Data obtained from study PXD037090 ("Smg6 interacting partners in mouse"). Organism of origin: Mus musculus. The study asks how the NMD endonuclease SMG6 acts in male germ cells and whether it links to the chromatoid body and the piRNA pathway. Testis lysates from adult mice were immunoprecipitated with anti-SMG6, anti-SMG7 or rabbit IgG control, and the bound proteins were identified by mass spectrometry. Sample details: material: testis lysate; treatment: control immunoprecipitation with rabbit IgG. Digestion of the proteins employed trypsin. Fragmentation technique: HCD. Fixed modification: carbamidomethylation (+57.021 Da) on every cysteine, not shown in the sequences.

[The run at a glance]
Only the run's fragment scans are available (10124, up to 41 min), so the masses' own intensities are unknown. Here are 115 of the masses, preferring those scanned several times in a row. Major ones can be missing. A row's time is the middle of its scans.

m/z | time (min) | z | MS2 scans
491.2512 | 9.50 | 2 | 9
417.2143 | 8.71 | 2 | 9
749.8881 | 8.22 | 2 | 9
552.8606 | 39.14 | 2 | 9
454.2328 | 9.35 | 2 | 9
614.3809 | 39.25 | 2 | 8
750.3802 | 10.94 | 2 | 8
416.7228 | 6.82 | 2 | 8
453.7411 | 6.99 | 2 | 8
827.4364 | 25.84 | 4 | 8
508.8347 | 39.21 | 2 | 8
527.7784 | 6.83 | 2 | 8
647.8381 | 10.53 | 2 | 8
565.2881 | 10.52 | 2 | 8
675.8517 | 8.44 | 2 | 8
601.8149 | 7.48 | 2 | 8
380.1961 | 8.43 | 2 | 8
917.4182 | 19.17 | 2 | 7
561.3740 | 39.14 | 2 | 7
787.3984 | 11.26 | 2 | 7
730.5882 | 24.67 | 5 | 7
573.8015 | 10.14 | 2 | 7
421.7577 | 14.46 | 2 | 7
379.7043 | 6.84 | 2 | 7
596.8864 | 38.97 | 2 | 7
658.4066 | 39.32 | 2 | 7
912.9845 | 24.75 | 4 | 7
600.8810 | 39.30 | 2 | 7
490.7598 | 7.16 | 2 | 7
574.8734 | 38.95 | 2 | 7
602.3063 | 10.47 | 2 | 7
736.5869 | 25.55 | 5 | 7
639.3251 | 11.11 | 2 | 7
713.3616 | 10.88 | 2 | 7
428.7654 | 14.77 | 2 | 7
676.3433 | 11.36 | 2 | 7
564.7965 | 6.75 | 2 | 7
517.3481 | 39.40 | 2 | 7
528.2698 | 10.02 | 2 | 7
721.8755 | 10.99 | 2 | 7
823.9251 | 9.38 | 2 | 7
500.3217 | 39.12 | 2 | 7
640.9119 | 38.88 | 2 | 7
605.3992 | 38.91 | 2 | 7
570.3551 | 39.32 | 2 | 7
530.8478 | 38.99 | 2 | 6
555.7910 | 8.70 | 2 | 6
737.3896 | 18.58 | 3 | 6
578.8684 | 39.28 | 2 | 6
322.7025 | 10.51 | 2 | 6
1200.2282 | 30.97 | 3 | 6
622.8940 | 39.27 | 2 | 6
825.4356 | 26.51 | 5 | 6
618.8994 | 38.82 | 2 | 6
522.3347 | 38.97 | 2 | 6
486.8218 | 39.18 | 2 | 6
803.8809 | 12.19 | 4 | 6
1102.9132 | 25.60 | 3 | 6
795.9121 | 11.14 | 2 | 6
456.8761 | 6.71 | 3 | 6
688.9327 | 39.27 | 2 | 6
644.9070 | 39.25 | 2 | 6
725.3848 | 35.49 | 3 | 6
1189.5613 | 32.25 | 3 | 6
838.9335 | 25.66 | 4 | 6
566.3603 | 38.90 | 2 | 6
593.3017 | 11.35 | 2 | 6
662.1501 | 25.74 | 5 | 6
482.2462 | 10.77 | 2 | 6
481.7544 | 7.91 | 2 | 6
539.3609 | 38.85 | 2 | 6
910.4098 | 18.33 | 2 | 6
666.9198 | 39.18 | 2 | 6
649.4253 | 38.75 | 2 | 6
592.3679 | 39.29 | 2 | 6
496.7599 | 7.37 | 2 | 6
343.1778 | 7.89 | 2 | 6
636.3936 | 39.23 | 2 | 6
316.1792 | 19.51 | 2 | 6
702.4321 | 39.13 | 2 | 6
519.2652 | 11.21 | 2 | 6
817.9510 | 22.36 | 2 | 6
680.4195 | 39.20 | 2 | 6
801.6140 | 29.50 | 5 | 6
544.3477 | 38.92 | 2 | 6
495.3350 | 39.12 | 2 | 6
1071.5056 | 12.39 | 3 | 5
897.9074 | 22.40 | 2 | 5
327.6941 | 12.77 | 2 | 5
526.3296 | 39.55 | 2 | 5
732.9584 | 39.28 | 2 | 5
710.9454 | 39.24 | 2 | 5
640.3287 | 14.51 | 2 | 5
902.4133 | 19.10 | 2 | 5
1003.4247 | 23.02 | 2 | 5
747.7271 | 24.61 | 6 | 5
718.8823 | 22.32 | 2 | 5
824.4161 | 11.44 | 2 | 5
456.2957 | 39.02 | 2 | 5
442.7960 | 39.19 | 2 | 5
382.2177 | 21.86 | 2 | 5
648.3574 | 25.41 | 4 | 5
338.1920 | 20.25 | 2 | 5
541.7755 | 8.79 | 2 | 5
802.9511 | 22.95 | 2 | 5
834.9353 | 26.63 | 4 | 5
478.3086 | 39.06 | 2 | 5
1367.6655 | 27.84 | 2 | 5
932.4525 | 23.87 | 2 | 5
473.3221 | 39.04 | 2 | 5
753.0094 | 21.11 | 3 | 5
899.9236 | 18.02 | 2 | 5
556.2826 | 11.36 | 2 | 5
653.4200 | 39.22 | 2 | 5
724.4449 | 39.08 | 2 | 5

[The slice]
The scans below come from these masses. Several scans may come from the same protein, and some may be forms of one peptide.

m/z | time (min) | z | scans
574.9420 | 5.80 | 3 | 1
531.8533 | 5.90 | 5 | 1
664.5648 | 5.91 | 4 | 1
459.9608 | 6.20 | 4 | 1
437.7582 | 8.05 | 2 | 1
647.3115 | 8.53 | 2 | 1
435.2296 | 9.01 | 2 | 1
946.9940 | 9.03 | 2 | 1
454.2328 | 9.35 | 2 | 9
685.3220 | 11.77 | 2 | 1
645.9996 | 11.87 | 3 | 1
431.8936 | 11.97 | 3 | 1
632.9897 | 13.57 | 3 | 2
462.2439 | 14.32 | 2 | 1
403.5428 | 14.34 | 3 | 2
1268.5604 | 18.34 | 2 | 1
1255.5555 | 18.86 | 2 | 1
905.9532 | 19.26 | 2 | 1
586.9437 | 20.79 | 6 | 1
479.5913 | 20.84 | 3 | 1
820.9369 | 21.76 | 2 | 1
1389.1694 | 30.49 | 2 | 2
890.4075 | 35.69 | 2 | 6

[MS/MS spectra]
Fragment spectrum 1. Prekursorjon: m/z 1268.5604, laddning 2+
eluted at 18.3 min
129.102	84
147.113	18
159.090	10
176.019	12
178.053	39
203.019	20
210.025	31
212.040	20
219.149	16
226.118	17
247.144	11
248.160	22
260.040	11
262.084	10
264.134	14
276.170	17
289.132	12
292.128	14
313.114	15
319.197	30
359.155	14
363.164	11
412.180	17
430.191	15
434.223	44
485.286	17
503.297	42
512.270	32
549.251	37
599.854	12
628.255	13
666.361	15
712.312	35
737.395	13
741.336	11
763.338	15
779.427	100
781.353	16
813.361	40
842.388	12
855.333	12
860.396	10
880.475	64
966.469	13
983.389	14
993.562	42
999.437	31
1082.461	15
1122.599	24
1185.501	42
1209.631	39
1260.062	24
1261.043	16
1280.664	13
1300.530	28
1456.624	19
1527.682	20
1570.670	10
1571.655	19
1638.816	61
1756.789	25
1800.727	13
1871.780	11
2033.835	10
Labelled peaks: y1 = 147.11, y2 = 248.16, y3 = 319.20, y4 = 434.22, y5 = 549.25, y6 = 712.31, y7 = 813.36, y8 = 999.44, y10 = 1185.50, y11 = 1300.53, y13 = 1456.62, y14 = 1570.67, y18 = 2033.84, b2 = 247.14, b4 = 503.30, b5 = 666.36, b6 = 737.40, b8 = 966.47, y1-H2O = 129.10, b4-H2O = 485.29, a2 = 219.15, parent-NH3^2+ = 1260.06, internal QYA = 363.16, immonium W = 159.09
Interpretation: VFKQYANDNGVDGEWTYDDATK - secure

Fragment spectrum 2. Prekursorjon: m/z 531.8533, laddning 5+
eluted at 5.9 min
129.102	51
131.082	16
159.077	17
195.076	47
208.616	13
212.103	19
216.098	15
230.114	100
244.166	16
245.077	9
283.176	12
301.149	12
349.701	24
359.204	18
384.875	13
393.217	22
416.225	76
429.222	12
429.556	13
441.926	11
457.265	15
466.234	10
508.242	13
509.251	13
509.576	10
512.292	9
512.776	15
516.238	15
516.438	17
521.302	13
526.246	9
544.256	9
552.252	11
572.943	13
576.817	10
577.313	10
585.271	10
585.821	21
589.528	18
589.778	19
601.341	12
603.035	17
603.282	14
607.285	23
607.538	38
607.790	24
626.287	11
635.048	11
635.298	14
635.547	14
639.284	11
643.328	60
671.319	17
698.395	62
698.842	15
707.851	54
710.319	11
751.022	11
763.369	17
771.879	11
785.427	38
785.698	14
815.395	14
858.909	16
Labelled peaks: y3 = 359.20, y4 = 416.23, y4^2+ = 208.62, y6 = 601.34, y7 = 698.40, y7^2+ = 349.70, y8 = 785.43, y8^2+ = 393.22, y9^2+ = 457.27, y12^2+ = 643.33, y12^3+ = 429.22, y13^2+ = 707.85, y14^2+ = 771.88, y15^2+ = 815.40, y16^2+ = 858.91, y16^3+ = 572.94, y19^3+ = 671.32, y22^3+ = 785.70, b2 = 230.11, b3 = 301.15, b5 = 516.24, y10-H2O^2+ = 512.29, y10-NH3^2+ = 512.78, y13-H2O^2+ = 698.84, y14-NH3^2+ = 763.37, b2-H2O = 212.10, b6-H2O = 626.29, internal AS-CO = 131.08, internal AS = 159.08, internal SQ = 216.10, internal ED = 245.08, internal PGK = 283.18, y12^3+ 13C = 429.56
Interpretation: TQASQQHSASSQEDEQKSPGKGPSR - secure

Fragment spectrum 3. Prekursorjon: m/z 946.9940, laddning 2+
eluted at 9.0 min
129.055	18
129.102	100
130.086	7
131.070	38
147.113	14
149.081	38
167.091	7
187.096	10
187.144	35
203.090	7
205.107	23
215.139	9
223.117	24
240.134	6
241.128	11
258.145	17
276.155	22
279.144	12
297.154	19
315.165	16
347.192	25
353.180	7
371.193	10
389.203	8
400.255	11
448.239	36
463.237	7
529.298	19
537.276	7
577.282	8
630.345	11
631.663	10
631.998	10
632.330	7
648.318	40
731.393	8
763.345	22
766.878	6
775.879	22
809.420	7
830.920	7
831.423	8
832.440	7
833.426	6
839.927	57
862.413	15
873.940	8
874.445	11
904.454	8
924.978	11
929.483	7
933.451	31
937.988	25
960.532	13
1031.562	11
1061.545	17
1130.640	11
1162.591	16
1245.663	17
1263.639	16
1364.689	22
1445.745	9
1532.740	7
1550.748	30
Labelled peaks: y1 = 147.11, y2 = 276.16, y3 = 347.19, y4 = 448.24, y5 = 577.28, y6 = 648.32, y7 = 763.35, y8 = 862.41, y9 = 933.45, y10 = 1061.55, y11 = 1162.59, y12 = 1263.64, y12^2+ = 632.33, y13 = 1364.69, y15 = 1550.75, y15^2+ = 775.88, y16^2+ = 839.93, b2 = 215.14, b4 = 400.26, b5 = 529.30, b6 = 630.35, b7 = 731.39, b8 = 832.44, b9 = 960.53, b10 = 1031.56, b11 = 1130.64, b12 = 1245.66, b14 = 1445.75, b16^2+ = 809.42, b17^2+ = 873.94, y1-H2O = 129.10, y1-NH3 = 130.09, y2-H2O = 258.15, y15-H2O = 1532.74, y15-H2O^2+ = 766.88, y16-H2O^2+ = 830.92, a2 = 187.14, parent-H2O^2+ = 937.99, internal KGE-H2O = 297.15, internal KGE = 315.17, y16-H2O^2+ 13C = 831.42, b17^2+ 13C = 874.45
Interpretation: TLKGETTTKAVDAETAEK - secure

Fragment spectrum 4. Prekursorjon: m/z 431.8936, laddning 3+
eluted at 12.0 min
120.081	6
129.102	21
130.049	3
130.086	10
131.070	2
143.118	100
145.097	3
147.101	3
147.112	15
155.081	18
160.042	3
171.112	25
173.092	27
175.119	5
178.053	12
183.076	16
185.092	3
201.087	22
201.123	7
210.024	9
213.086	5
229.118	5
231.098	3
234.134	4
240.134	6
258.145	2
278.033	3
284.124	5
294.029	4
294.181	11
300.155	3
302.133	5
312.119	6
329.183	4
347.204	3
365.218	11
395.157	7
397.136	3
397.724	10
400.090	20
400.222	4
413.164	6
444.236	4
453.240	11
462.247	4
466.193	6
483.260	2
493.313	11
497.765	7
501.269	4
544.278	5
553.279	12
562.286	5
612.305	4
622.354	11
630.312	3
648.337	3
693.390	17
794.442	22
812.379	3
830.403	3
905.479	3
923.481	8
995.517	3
Labelled peaks: none made
Interpretation: no confident match

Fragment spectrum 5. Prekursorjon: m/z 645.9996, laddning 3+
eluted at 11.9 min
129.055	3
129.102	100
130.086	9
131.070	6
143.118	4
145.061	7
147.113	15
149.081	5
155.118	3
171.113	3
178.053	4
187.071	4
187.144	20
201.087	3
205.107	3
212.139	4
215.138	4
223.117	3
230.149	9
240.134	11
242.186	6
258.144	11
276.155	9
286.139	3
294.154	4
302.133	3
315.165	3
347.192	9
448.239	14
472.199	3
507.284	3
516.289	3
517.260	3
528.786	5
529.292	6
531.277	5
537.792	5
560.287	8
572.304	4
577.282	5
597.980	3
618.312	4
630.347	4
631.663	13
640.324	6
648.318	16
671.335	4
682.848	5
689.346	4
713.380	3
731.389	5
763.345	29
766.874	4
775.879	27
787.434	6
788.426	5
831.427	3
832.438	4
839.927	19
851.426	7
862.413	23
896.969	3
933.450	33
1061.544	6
Against scan 3, this peptide measures about 43.00 Da heavier. Recurring here: that scan's y5, y6, y7, y8, y9, y10, y15^2+ and y16^2+. Moved by the same mass: scan 3's b2 to 258.14, b5 to 572.30.
Labelled peaks: y1 = 147.11, y2 = 276.16, y3 = 347.19, y4 = 448.24, y5 = 577.28, y6 = 648.32, y7 = 763.35, y8 = 862.41, y9 = 933.45, y10 = 1061.54, y10^2+ = 531.28, y13^2+ = 682.85, y15^2+ = 775.88, y16^2+ = 839.93, y16^3+ = 560.29, y17^3+ = 597.98, b1 = 145.06, b2 = 258.14, b5 = 572.30, b10^2+ = 537.79, y1-H2O = 129.10, y1-NH3 = 130.09, y15-H2O^2+ = 766.87, b2-H2O = 240.13, b10-H2O^2+ = 528.79, a2 = 230.15, parent-NH3^3+ = 640.32, internal AV-CO = 143.12, internal AV = 171.11, internal GE = 187.07, internal AE = 201.09, internal LK = 242.19, internal AVD = 286.14, internal AET = 302.13, internal KGE = 315.17
Interpretation: (carb)-TLKGETTTKAVDAETAEK - probable

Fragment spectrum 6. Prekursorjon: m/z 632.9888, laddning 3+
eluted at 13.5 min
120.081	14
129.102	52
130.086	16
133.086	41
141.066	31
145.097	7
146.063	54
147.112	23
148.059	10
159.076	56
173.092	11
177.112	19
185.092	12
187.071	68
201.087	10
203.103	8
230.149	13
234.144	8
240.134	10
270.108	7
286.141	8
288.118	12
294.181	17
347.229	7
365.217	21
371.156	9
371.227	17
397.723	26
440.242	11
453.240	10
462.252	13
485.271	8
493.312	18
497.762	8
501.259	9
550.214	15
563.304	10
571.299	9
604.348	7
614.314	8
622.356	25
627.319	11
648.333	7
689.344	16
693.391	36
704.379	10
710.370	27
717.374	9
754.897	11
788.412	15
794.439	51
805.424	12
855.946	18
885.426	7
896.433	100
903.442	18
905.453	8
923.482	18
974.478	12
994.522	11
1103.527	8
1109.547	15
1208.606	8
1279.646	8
Labelled peaks: y1 = 147.11, y2 = 294.18, y3 = 365.22, y4 = 493.31, y5 = 622.36, y6 = 693.39, y7 = 794.44, y7^2+ = 397.72, y8 = 923.48, y9 = 994.52, y9^2+ = 497.76, y10 = 1109.55, y11 = 1208.61, y12 = 1279.65, y13^2+ = 704.38, y14^2+ = 754.90, y15^2+ = 805.42, y16^2+ = 855.95, b2 = 187.07, b3 = 288.12, b7 = 689.34, b8 = 788.41, b9 = 903.44, b10 = 974.48, b11 = 1103.53, y1-H2O = 129.10, y1-NH3 = 130.09, y5-H2O = 604.35, y8-H2O^2+ = 453.24, b3-H2O = 270.11, b4-H2O = 371.16, b9-H2O = 885.43, a2 = 159.08, parent-NH3^3+ = 627.32, internal TA-CO = 145.10, internal TA = 173.09, internal TT-H2O = 185.09, internal AE = 201.09, internal TT = 203.10, internal TK = 230.15, internal AVD = 286.14, immonium F = 120.08
Interpretation: GETTTKAVDAETAEKAFK - secure

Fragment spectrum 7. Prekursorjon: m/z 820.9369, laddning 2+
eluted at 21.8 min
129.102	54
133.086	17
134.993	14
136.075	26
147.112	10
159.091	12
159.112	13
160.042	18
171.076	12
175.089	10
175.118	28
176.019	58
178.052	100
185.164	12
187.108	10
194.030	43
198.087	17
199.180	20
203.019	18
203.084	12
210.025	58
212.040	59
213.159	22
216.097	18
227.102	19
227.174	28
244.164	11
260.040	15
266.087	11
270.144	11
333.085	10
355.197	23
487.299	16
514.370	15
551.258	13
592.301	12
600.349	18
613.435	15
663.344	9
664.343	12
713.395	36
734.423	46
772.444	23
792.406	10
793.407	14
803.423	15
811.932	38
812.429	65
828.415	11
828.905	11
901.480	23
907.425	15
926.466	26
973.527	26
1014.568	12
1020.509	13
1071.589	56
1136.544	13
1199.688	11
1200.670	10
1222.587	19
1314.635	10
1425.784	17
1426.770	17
Labelled peaks: y1 = 175.12, y4 = 487.30, y6 = 772.44, y7 = 901.48, y8 = 1014.57, y9 = 1071.59, y10 = 1199.69, y10^2+ = 600.35, y12 = 1425.78, y12^2+ = 713.40, b2 = 216.10, b2-H2O = 198.09, parent-H2O^2+ = 811.93, parent-NH3^2+ = 812.43, internal PEK = 355.20, immonium W = 159.09
Interpretation: QSPEKGLEWVAQIR - secure

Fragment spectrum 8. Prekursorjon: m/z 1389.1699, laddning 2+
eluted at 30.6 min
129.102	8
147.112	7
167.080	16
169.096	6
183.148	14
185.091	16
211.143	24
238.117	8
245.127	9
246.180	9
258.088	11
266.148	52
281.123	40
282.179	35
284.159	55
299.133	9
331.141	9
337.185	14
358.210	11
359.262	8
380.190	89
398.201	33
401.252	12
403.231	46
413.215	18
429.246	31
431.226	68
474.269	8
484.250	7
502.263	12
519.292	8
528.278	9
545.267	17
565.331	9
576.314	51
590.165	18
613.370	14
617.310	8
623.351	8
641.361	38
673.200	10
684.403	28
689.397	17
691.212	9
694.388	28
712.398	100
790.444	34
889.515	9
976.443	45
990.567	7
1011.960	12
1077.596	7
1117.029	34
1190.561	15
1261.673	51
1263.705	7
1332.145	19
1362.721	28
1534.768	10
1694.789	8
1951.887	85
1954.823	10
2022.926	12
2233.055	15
Labelled peaks: y1 = 147.11, y2 = 246.18, y3 = 359.26, y4 = 519.29, y5 = 576.31, y6 = 689.40, y7 = 790.44, y8 = 889.52, y9 = 990.57, y10 = 1077.60, y12 = 1261.67, y13 = 1362.72, y15 = 1534.77, y16 = 1694.79, y18 = 1951.89, y18^2+ = 976.44, y19 = 2022.93, y19^2+ = 1011.96, y21 = 2233.06, y21^2+ = 1117.03, y22^2+ = 1190.56, y25^2+ = 1332.15, b3 = 299.13, b4 = 398.20, b5 = 545.27, y1-H2O = 129.10, y4-NH3 = 502.26, b3-H2O = 281.12, b4-H2O = 380.19, internal PS-H2O = 167.08, internal AP = 169.10, internal PL-CO = 183.15, internal PS = 185.09, internal PL = 211.14, internal FP = 245.13, internal PC = 258.09, internal PSV-H2O = 266.15, internal PLA = 282.18, internal PSV = 284.16, internal LGC = 331.14, internal FPL = 358.21, internal FPLA = 429.25, internal PSVF = 431.23, internal PSVFP = 528.28, internal PCCGD = 590.17, internal PSVFPL = 641.36, internal PCCGDT = 691.21
Interpretation: (carb)-APSVFPLAPCCGDTPSSTVTLGCLVK - favoured

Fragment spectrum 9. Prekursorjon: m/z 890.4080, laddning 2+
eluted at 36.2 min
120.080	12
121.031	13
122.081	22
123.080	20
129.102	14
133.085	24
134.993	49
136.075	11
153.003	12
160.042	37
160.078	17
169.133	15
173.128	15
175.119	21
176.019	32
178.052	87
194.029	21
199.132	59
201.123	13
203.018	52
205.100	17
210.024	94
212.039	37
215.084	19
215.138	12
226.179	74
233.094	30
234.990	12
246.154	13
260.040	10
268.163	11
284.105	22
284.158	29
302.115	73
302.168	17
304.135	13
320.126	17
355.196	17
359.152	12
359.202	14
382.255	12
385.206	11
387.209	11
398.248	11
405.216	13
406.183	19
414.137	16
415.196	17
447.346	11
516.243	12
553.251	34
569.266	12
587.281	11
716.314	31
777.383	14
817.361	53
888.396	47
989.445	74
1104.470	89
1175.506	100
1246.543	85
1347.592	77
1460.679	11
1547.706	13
Labelled peaks: none made
Interpretation: no reliable match

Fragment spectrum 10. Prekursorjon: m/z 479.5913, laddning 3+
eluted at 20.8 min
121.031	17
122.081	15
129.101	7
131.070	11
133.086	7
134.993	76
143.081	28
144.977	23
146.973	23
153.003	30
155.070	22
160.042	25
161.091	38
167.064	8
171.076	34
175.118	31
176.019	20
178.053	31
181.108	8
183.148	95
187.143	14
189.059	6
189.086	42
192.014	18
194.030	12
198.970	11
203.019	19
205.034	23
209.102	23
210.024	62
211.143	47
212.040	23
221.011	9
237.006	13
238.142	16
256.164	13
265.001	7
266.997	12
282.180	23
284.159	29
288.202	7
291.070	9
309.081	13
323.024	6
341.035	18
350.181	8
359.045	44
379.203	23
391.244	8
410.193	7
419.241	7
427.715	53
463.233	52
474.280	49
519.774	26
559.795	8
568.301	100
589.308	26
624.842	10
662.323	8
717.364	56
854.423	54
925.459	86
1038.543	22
Labelled peaks: y1 = 175.12, y7 = 925.46, y7^2+ = 463.23, y8 = 1038.54, y8^2+ = 519.77, y9^2+ = 568.30, y9^3+ = 379.20, y10^2+ = 624.84, b2 = 189.09, b2-H2O = 171.08, b3-H2O = 284.16, a2 = 161.09
Interpretation: TSIPIKAICDYR - favoured; alternatively TSIPIAKICDYR - outside chance
These differ by one swap of neighbours.

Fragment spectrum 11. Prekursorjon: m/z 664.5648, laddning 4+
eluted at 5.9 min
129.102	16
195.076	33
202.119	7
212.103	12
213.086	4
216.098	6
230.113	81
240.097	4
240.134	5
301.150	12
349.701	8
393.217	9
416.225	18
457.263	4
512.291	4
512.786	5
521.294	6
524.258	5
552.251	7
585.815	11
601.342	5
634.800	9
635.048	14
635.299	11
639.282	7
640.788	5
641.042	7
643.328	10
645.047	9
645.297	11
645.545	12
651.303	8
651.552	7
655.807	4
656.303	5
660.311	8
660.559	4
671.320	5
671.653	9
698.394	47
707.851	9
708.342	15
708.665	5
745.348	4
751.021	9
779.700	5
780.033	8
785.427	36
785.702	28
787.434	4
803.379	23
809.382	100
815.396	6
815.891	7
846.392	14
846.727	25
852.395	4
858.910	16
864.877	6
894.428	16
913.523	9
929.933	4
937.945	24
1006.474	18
The same neutral mass as scan 2, at another charge and at about the same time. Recurring here: that scan's y8^2+, y9^2+, y12^2+, y13^2+, y15^2+, y16^2+, y19^3+ and y22^3+.
Labelled peaks: y4 = 416.23, y6 = 601.34, y7 = 698.39, y7^2+ = 349.70, y8 = 785.43, y8^2+ = 393.22, y9 = 913.52, y9^2+ = 457.26, y10^2+ = 521.29, y11^2+ = 585.82, y12^2+ = 643.33, y13^2+ = 707.85, y15^2+ = 815.40, y16^2+ = 858.91, y17^2+ = 894.43, y18^2+ = 937.95, y19^2+ = 1006.47, y19^3+ = 671.32, y22^3+ = 785.70, y23^3+ = 809.38, b2 = 230.11, b3 = 301.15, y10-H2O^2+ = 512.29, b2-H2O = 212.10, b2-NH3 = 213.09, a2 = 202.12, parent-NH3^4+ = 660.31, internal SQ = 216.10, parent-NH3^4+ 13C = 660.56, y19^3+ 13C = 671.65, y15^2+ 13C = 815.89
Interpretation: TQASQQHSASSQEDEQKSPGKGPSR - secure

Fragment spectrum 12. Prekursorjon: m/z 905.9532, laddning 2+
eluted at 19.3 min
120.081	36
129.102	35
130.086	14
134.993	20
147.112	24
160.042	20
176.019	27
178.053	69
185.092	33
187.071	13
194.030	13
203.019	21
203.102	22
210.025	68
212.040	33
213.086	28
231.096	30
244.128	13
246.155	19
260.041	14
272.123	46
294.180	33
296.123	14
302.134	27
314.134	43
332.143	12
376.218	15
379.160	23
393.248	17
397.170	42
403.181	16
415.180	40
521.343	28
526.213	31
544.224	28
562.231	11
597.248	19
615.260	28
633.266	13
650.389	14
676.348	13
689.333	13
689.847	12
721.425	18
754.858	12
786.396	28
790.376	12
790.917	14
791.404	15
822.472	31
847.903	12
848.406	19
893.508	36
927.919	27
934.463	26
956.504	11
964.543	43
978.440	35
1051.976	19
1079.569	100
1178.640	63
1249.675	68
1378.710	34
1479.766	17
Labelled peaks: y1 = 147.11, y2 = 294.18, y3 = 393.25, y4 = 521.34, y5 = 650.39, y6 = 721.43, y7 = 822.47, y8 = 893.51, y9 = 964.54, y10 = 1079.57, y11 = 1178.64, y12 = 1249.68, y13 = 1378.71, y14 = 1479.77, y15^2+ = 790.92, b2 = 231.10, b3 = 332.14, b5 = 562.23, b6 = 633.27, y1-H2O = 129.10, y1-NH3 = 130.09, y3-NH3 = 376.22, b2-H2O = 213.09, b3-H2O = 314.13, b4-H2O = 415.18, b5-H2O = 544.22, b6-H2O = 615.26, a2 = 203.10, internal DA = 187.07, internal AAT = 244.13, internal TEA = 302.13, internal TTEA = 403.18, immonium F = 120.08
Interpretation: ETTTEAVDAATAEKVFK - secure

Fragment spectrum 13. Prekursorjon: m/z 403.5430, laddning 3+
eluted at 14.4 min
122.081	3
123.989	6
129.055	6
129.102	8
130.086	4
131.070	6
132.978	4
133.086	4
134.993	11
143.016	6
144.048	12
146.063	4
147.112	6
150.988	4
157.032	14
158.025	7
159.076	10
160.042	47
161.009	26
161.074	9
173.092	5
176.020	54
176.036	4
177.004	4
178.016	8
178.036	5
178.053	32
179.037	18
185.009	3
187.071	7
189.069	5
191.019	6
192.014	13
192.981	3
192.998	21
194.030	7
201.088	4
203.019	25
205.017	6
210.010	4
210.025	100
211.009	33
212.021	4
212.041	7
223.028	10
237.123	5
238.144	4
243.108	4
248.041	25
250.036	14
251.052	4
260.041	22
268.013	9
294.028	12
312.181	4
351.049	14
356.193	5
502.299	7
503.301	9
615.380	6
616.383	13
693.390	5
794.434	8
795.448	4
Labelled peaks: y1 = 147.11, y6 = 693.39, y7 = 794.43, y1-H2O = 129.10, y1-NH3 = 130.09
Interpretation: VDAETAEKAFK - uncertain

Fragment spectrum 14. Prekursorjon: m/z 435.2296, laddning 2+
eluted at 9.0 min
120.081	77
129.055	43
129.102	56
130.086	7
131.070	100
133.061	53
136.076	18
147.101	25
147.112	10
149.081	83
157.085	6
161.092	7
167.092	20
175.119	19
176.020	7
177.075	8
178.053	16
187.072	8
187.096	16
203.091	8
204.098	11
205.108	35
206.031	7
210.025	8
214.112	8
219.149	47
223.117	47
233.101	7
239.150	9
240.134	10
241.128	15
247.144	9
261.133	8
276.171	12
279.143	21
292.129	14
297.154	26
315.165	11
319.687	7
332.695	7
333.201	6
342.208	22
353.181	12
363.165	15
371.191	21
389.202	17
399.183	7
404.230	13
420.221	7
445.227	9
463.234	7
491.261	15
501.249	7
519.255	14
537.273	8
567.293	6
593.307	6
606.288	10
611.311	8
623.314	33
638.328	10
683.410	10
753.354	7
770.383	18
Labelled peaks: y1 = 133.06, y2 = 204.10, y5 = 623.31, y6 = 770.38, b2 = 247.14, y2-NH3 = 187.07, y5-NH3 = 606.29, y6-NH3 = 753.35, a2 = 219.15, internal QYA = 363.17, internal FKQ = 404.23, internal KQY = 420.22, internal KQYA = 491.26, internal FKQY = 567.29, immonium F = 120.08, immonium Y = 136.08
Interpretation: VFKQYAN - probable

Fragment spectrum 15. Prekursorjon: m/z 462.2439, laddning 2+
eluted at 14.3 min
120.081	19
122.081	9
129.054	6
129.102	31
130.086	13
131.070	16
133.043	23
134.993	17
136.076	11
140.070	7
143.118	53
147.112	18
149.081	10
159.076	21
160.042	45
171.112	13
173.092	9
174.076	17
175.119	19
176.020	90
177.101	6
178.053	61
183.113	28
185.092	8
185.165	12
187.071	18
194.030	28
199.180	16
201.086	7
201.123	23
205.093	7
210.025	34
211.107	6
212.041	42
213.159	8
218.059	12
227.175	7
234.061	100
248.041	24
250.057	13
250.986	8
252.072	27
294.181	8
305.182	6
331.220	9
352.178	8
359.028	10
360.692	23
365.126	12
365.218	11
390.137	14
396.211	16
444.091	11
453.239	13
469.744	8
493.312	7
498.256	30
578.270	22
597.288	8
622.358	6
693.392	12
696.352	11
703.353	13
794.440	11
Against scan 6, this peptide measures about 973.47 Da lighter. Shared peaks include scan 6's y1, y2, y3, y4, y5, y6 and y7.
Labelled peaks: y1 = 147.11, y2 = 294.18, y3 = 365.22, y4 = 493.31, y5 = 622.36, y6 = 693.39, y7 = 794.44, y1-H2O = 129.10, y1-NH3 = 130.09, parent-H2O^2+ = 453.24, immonium F = 120.08
Interpretation: ETAEKAFK - probable

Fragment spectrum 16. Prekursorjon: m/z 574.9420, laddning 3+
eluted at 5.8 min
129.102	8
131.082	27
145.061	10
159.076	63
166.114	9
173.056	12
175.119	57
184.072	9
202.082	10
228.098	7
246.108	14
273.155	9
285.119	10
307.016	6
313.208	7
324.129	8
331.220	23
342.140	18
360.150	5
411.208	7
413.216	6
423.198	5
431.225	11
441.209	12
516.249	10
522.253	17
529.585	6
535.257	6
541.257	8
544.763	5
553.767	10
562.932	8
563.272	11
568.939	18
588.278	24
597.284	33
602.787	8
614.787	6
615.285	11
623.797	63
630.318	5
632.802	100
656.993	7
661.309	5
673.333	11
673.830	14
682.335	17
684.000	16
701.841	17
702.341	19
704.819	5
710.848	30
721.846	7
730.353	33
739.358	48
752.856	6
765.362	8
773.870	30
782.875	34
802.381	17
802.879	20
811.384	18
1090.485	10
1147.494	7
Labelled peaks: y1 = 175.12, y2 = 331.22, y2^2+ = 166.11, y9^2+ = 553.77, y10^2+ = 597.28, y11^2+ = 632.80, y12^2+ = 682.34, y13^2+ = 710.85, y14^2+ = 739.36, y15^2+ = 782.88, y15^3+ = 522.25, y16^2+ = 811.38, y16^3+ = 541.26, b2 = 159.08, b3 = 246.11, b5 = 360.15, y2-H2O = 313.21, y9-H2O^2+ = 544.76, y10-H2O^2+ = 588.28, y11-H2O^2+ = 623.80, y12-H2O^2+ = 673.33, y12-NH3^2+ = 673.83, y13-H2O^2+ = 701.84, y13-NH3^2+ = 702.34, y14-H2O^2+ = 730.35, y15-H2O^2+ = 773.87, y16-H2O^2+ = 802.38, y16-NH3^2+ = 802.88, b3-H2O = 228.10, b4-H2O = 285.12, b5-H2O = 342.14, b6-H2O = 441.21, a2 = 131.08, parent-H2O^3+ = 568.94, internal GS = 145.06, internal SN-H2O = 184.07, internal SN = 202.08
Interpretation: TGSGGVASSSESNRDRR - secure

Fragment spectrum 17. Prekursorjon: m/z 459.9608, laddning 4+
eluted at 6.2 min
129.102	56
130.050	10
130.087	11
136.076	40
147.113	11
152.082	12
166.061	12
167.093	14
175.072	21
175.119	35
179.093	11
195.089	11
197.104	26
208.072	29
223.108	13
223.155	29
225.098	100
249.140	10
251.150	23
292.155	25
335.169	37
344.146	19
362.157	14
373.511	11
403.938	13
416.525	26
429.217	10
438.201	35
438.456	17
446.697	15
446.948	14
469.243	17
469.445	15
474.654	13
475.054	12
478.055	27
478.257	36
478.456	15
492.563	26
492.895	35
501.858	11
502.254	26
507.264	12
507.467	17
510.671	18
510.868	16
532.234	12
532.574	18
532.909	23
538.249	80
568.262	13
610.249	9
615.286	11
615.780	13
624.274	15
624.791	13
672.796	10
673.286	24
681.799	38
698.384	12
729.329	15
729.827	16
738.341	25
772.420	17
Labelled peaks: y1 = 175.12, y5^3+ = 249.14, y6^3+ = 292.16, y7^2+ = 502.25, y7^3+ = 335.17, y8^3+ = 373.51, y9^3+ = 416.53, y10^2+ = 681.80, y11^2+ = 738.34, y11^3+ = 492.56, y12^3+ = 538.25, y12^4+ = 403.94, y13^4+ = 438.20, b2 = 225.10, b3 = 362.16, y6-NH3^2+ = 429.22, y9-H2O^2+ = 615.29, y10-H2O^2+ = 672.80, y10-NH3^2+ = 673.29, y11-H2O^2+ = 729.33, y11-NH3^2+ = 729.83, b3-H2O = 344.15, internal HL-CO = 223.16, internal HL = 251.15, y13^4+ 13C = 438.46, y11^3+ 13C = 492.90
Interpretation: SHHLDEDEERERER - secure

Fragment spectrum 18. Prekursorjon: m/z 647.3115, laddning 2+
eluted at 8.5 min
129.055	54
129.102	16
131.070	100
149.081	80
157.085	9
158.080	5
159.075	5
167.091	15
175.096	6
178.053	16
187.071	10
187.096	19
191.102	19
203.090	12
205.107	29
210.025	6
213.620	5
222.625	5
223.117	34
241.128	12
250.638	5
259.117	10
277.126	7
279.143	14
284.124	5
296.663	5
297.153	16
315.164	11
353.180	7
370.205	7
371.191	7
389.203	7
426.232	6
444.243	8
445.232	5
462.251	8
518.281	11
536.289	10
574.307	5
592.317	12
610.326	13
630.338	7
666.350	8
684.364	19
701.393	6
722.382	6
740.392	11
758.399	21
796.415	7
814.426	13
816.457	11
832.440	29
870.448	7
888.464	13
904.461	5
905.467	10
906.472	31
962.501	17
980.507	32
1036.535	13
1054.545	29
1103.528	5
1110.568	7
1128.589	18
Labelled peaks: y2 = 191.10, y9 = 905.47, b2 = 187.07, b11 = 1103.53, a2 = 159.08
Interpretation: GETTTKAVDAETA - outside chance

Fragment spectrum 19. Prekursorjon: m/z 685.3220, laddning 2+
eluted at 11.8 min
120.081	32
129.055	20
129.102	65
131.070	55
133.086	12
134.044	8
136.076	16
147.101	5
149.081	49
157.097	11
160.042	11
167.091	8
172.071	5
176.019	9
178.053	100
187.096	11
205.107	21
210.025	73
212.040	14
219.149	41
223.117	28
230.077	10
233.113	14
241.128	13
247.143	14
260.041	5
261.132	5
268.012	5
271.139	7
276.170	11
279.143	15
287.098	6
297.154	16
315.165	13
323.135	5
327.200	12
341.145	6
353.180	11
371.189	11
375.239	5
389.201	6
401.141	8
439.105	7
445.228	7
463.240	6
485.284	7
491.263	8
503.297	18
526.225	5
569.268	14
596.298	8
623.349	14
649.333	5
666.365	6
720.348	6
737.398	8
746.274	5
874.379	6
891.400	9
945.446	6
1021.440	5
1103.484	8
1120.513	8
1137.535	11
Against scan 1, this peptide measures about 1166.48 Da lighter. The peaks in common include scan 1's b2, b4, b5 and b6.
Labelled peaks: y1 = 134.04, y2 = 233.11, b2 = 247.14, b3 = 375.24, b4 = 503.30, b5 = 666.37, b6 = 737.40, b10 = 1137.54, b10^2+ = 569.27, b4-H2O = 485.28, b5-NH3 = 649.33, b10-NH3 = 1120.51, a2 = 219.15, internal NGV = 271.14, internal DNG = 287.10, internal NDNG = 401.14, internal KQYA = 491.26, immonium F = 120.08, immonium Y = 136.08
Interpretation: VFKQYANDNGVD - secure

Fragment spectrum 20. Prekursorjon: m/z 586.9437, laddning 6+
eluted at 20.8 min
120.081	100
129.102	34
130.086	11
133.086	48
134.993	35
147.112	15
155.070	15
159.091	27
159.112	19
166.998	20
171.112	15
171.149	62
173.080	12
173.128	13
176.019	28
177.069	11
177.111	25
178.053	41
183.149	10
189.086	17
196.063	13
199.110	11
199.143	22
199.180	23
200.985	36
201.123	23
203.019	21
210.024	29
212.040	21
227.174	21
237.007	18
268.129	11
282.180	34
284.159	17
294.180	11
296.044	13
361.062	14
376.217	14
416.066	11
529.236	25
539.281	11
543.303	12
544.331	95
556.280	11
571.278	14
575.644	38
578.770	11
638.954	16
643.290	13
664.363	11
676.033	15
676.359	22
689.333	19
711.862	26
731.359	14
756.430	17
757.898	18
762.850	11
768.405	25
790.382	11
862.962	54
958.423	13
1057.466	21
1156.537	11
Labelled peaks: none made
Interpretation: unknown

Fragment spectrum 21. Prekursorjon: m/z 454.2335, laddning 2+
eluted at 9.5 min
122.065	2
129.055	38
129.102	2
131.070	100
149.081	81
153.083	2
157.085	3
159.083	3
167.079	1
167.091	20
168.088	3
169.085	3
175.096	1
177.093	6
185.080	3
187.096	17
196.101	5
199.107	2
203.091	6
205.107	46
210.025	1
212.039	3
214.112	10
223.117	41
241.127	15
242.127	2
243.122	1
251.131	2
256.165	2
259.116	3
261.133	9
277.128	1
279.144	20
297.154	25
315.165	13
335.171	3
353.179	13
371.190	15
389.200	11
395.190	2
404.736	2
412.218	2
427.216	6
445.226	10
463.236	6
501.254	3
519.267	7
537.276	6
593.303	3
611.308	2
Labelled peaks: none made
Interpretation: unidentified

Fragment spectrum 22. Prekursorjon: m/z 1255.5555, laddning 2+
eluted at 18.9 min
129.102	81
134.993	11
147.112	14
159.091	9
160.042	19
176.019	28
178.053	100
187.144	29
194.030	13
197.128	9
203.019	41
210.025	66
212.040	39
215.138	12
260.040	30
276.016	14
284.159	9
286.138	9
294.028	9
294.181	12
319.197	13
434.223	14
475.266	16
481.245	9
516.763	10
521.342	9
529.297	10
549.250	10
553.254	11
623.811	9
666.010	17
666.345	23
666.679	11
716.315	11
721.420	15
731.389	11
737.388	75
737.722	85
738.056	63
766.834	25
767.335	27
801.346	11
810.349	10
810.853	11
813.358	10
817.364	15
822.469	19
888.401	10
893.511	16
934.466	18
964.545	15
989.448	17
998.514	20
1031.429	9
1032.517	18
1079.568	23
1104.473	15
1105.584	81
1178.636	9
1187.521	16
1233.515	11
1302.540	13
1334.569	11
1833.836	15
Labelled peaks: y1 = 147.11, y3 = 319.20, y4 = 434.22, y5 = 549.25, y7 = 813.36, y8 = 1031.43, y10 = 1187.52, y11 = 1302.54, b4 = 475.27, y1-H2O = 129.10, immonium W = 159.09
Interpretation: AFKQYANDNGVDGVW(diox)TYDDATK - uncertain

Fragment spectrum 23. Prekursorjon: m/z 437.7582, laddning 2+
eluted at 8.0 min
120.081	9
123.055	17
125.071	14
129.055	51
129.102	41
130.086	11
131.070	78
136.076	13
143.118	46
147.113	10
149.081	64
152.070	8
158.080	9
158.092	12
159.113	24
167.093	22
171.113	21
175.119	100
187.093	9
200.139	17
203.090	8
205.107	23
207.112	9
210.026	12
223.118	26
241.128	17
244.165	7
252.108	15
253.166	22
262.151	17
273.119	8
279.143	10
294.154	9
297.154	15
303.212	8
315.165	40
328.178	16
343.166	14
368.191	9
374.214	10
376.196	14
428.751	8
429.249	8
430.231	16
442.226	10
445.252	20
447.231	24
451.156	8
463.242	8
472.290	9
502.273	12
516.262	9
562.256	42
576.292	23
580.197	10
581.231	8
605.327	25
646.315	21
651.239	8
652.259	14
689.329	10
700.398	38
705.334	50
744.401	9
Labelled peaks: y1 = 175.12, y5 = 605.33, b4 = 472.29, b6 = 700.40, y1-NH3 = 158.09, y2-NH3 = 273.12, y6-NH3 = 744.40, b2-NH3 = 253.17, parent-H2O^2+ = 428.75, parent-NH3^2+ = 429.25
Interpretation: LRTTIDR - uncertain

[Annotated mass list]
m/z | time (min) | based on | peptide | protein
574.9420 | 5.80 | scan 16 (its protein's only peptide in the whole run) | TGSGGVASSSESNRDRR | Sf3a2 (rests on one peptide)
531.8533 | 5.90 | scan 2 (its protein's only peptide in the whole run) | TQASQQHSASSQEDEQKSPGKGPSR | Sh3d21 (rests on one peptide)
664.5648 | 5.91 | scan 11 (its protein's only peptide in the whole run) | TQASQQHSASSQEDEQKSPGKGPSR | Sh3d21 (rests on one peptide)
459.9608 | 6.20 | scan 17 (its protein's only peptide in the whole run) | SHHLDEDEERERER | Kctd10 (rests on one peptide)
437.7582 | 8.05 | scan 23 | LRTTIDR (only a guess) | Ogdh, if the peptide is right
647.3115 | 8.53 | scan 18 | GETTTKAVDAETA (only a guess) | spg of Streptococcus sp., a contaminant, if the peptide is right
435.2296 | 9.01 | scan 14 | VFKQYAN | spg of Streptococcus sp., a contaminant
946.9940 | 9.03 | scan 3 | TLKGETTTKAVDAETAEK | spg of Streptococcus sp., a contaminant
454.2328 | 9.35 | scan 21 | unassigned | -
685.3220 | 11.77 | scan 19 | VFKQYANDNGVD | spg of Streptococcus sp., a contaminant
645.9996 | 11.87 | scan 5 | (carb)-TLKGETTTKAVDAETAEK | spg of Streptococcus sp., a contaminant
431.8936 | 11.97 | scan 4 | unassigned | -
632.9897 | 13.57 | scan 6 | GETTTKAVDAETAEKAFK | spg of Streptococcus sp., a contaminant
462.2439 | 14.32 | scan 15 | ETAEKAFK | spg of Streptococcus sp., a contaminant
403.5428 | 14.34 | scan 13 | VDAETAEKAFK (only a guess) | spg of Streptococcus sp., a contaminant, if the peptide is right
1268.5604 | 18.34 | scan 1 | VFKQYANDNGVDGEWTYDDATK | spg of Streptococcus sp., a contaminant
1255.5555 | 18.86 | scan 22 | AFKQYANDNGVDGVW(diox)TYDDATK (only a guess) | spg of Streptococcus sp., a contaminant, if the peptide is right
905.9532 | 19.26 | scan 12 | ETTTEAVDAATAEKVFK | spg of Streptococcus sp., a contaminant
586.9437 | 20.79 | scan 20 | unassigned | -
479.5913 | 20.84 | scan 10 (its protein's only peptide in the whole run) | TSIPIKAICDYR (uncertain) | Dst, if the peptide is right (rests on one peptide)
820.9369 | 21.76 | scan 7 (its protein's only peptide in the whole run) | QSPEKGLEWVAQIR | Igh (rests on one peptide)
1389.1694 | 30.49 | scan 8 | (carb)-APSVFPLAPCCGDTPSSTVTLGCLVK (uncertain) | -
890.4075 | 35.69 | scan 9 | unassigned | -

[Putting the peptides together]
- Scans 1, 3, 5, 6, 12, 14, 15 and 19: 7 peptides of Immunoglobulin G-binding protein G (spg, P06654, Streptococcus sp.), a common contaminant. These scans cover residues 241-276 and 307-327 of its 448 residues. Scans 13, 18 and 22 may belong here too.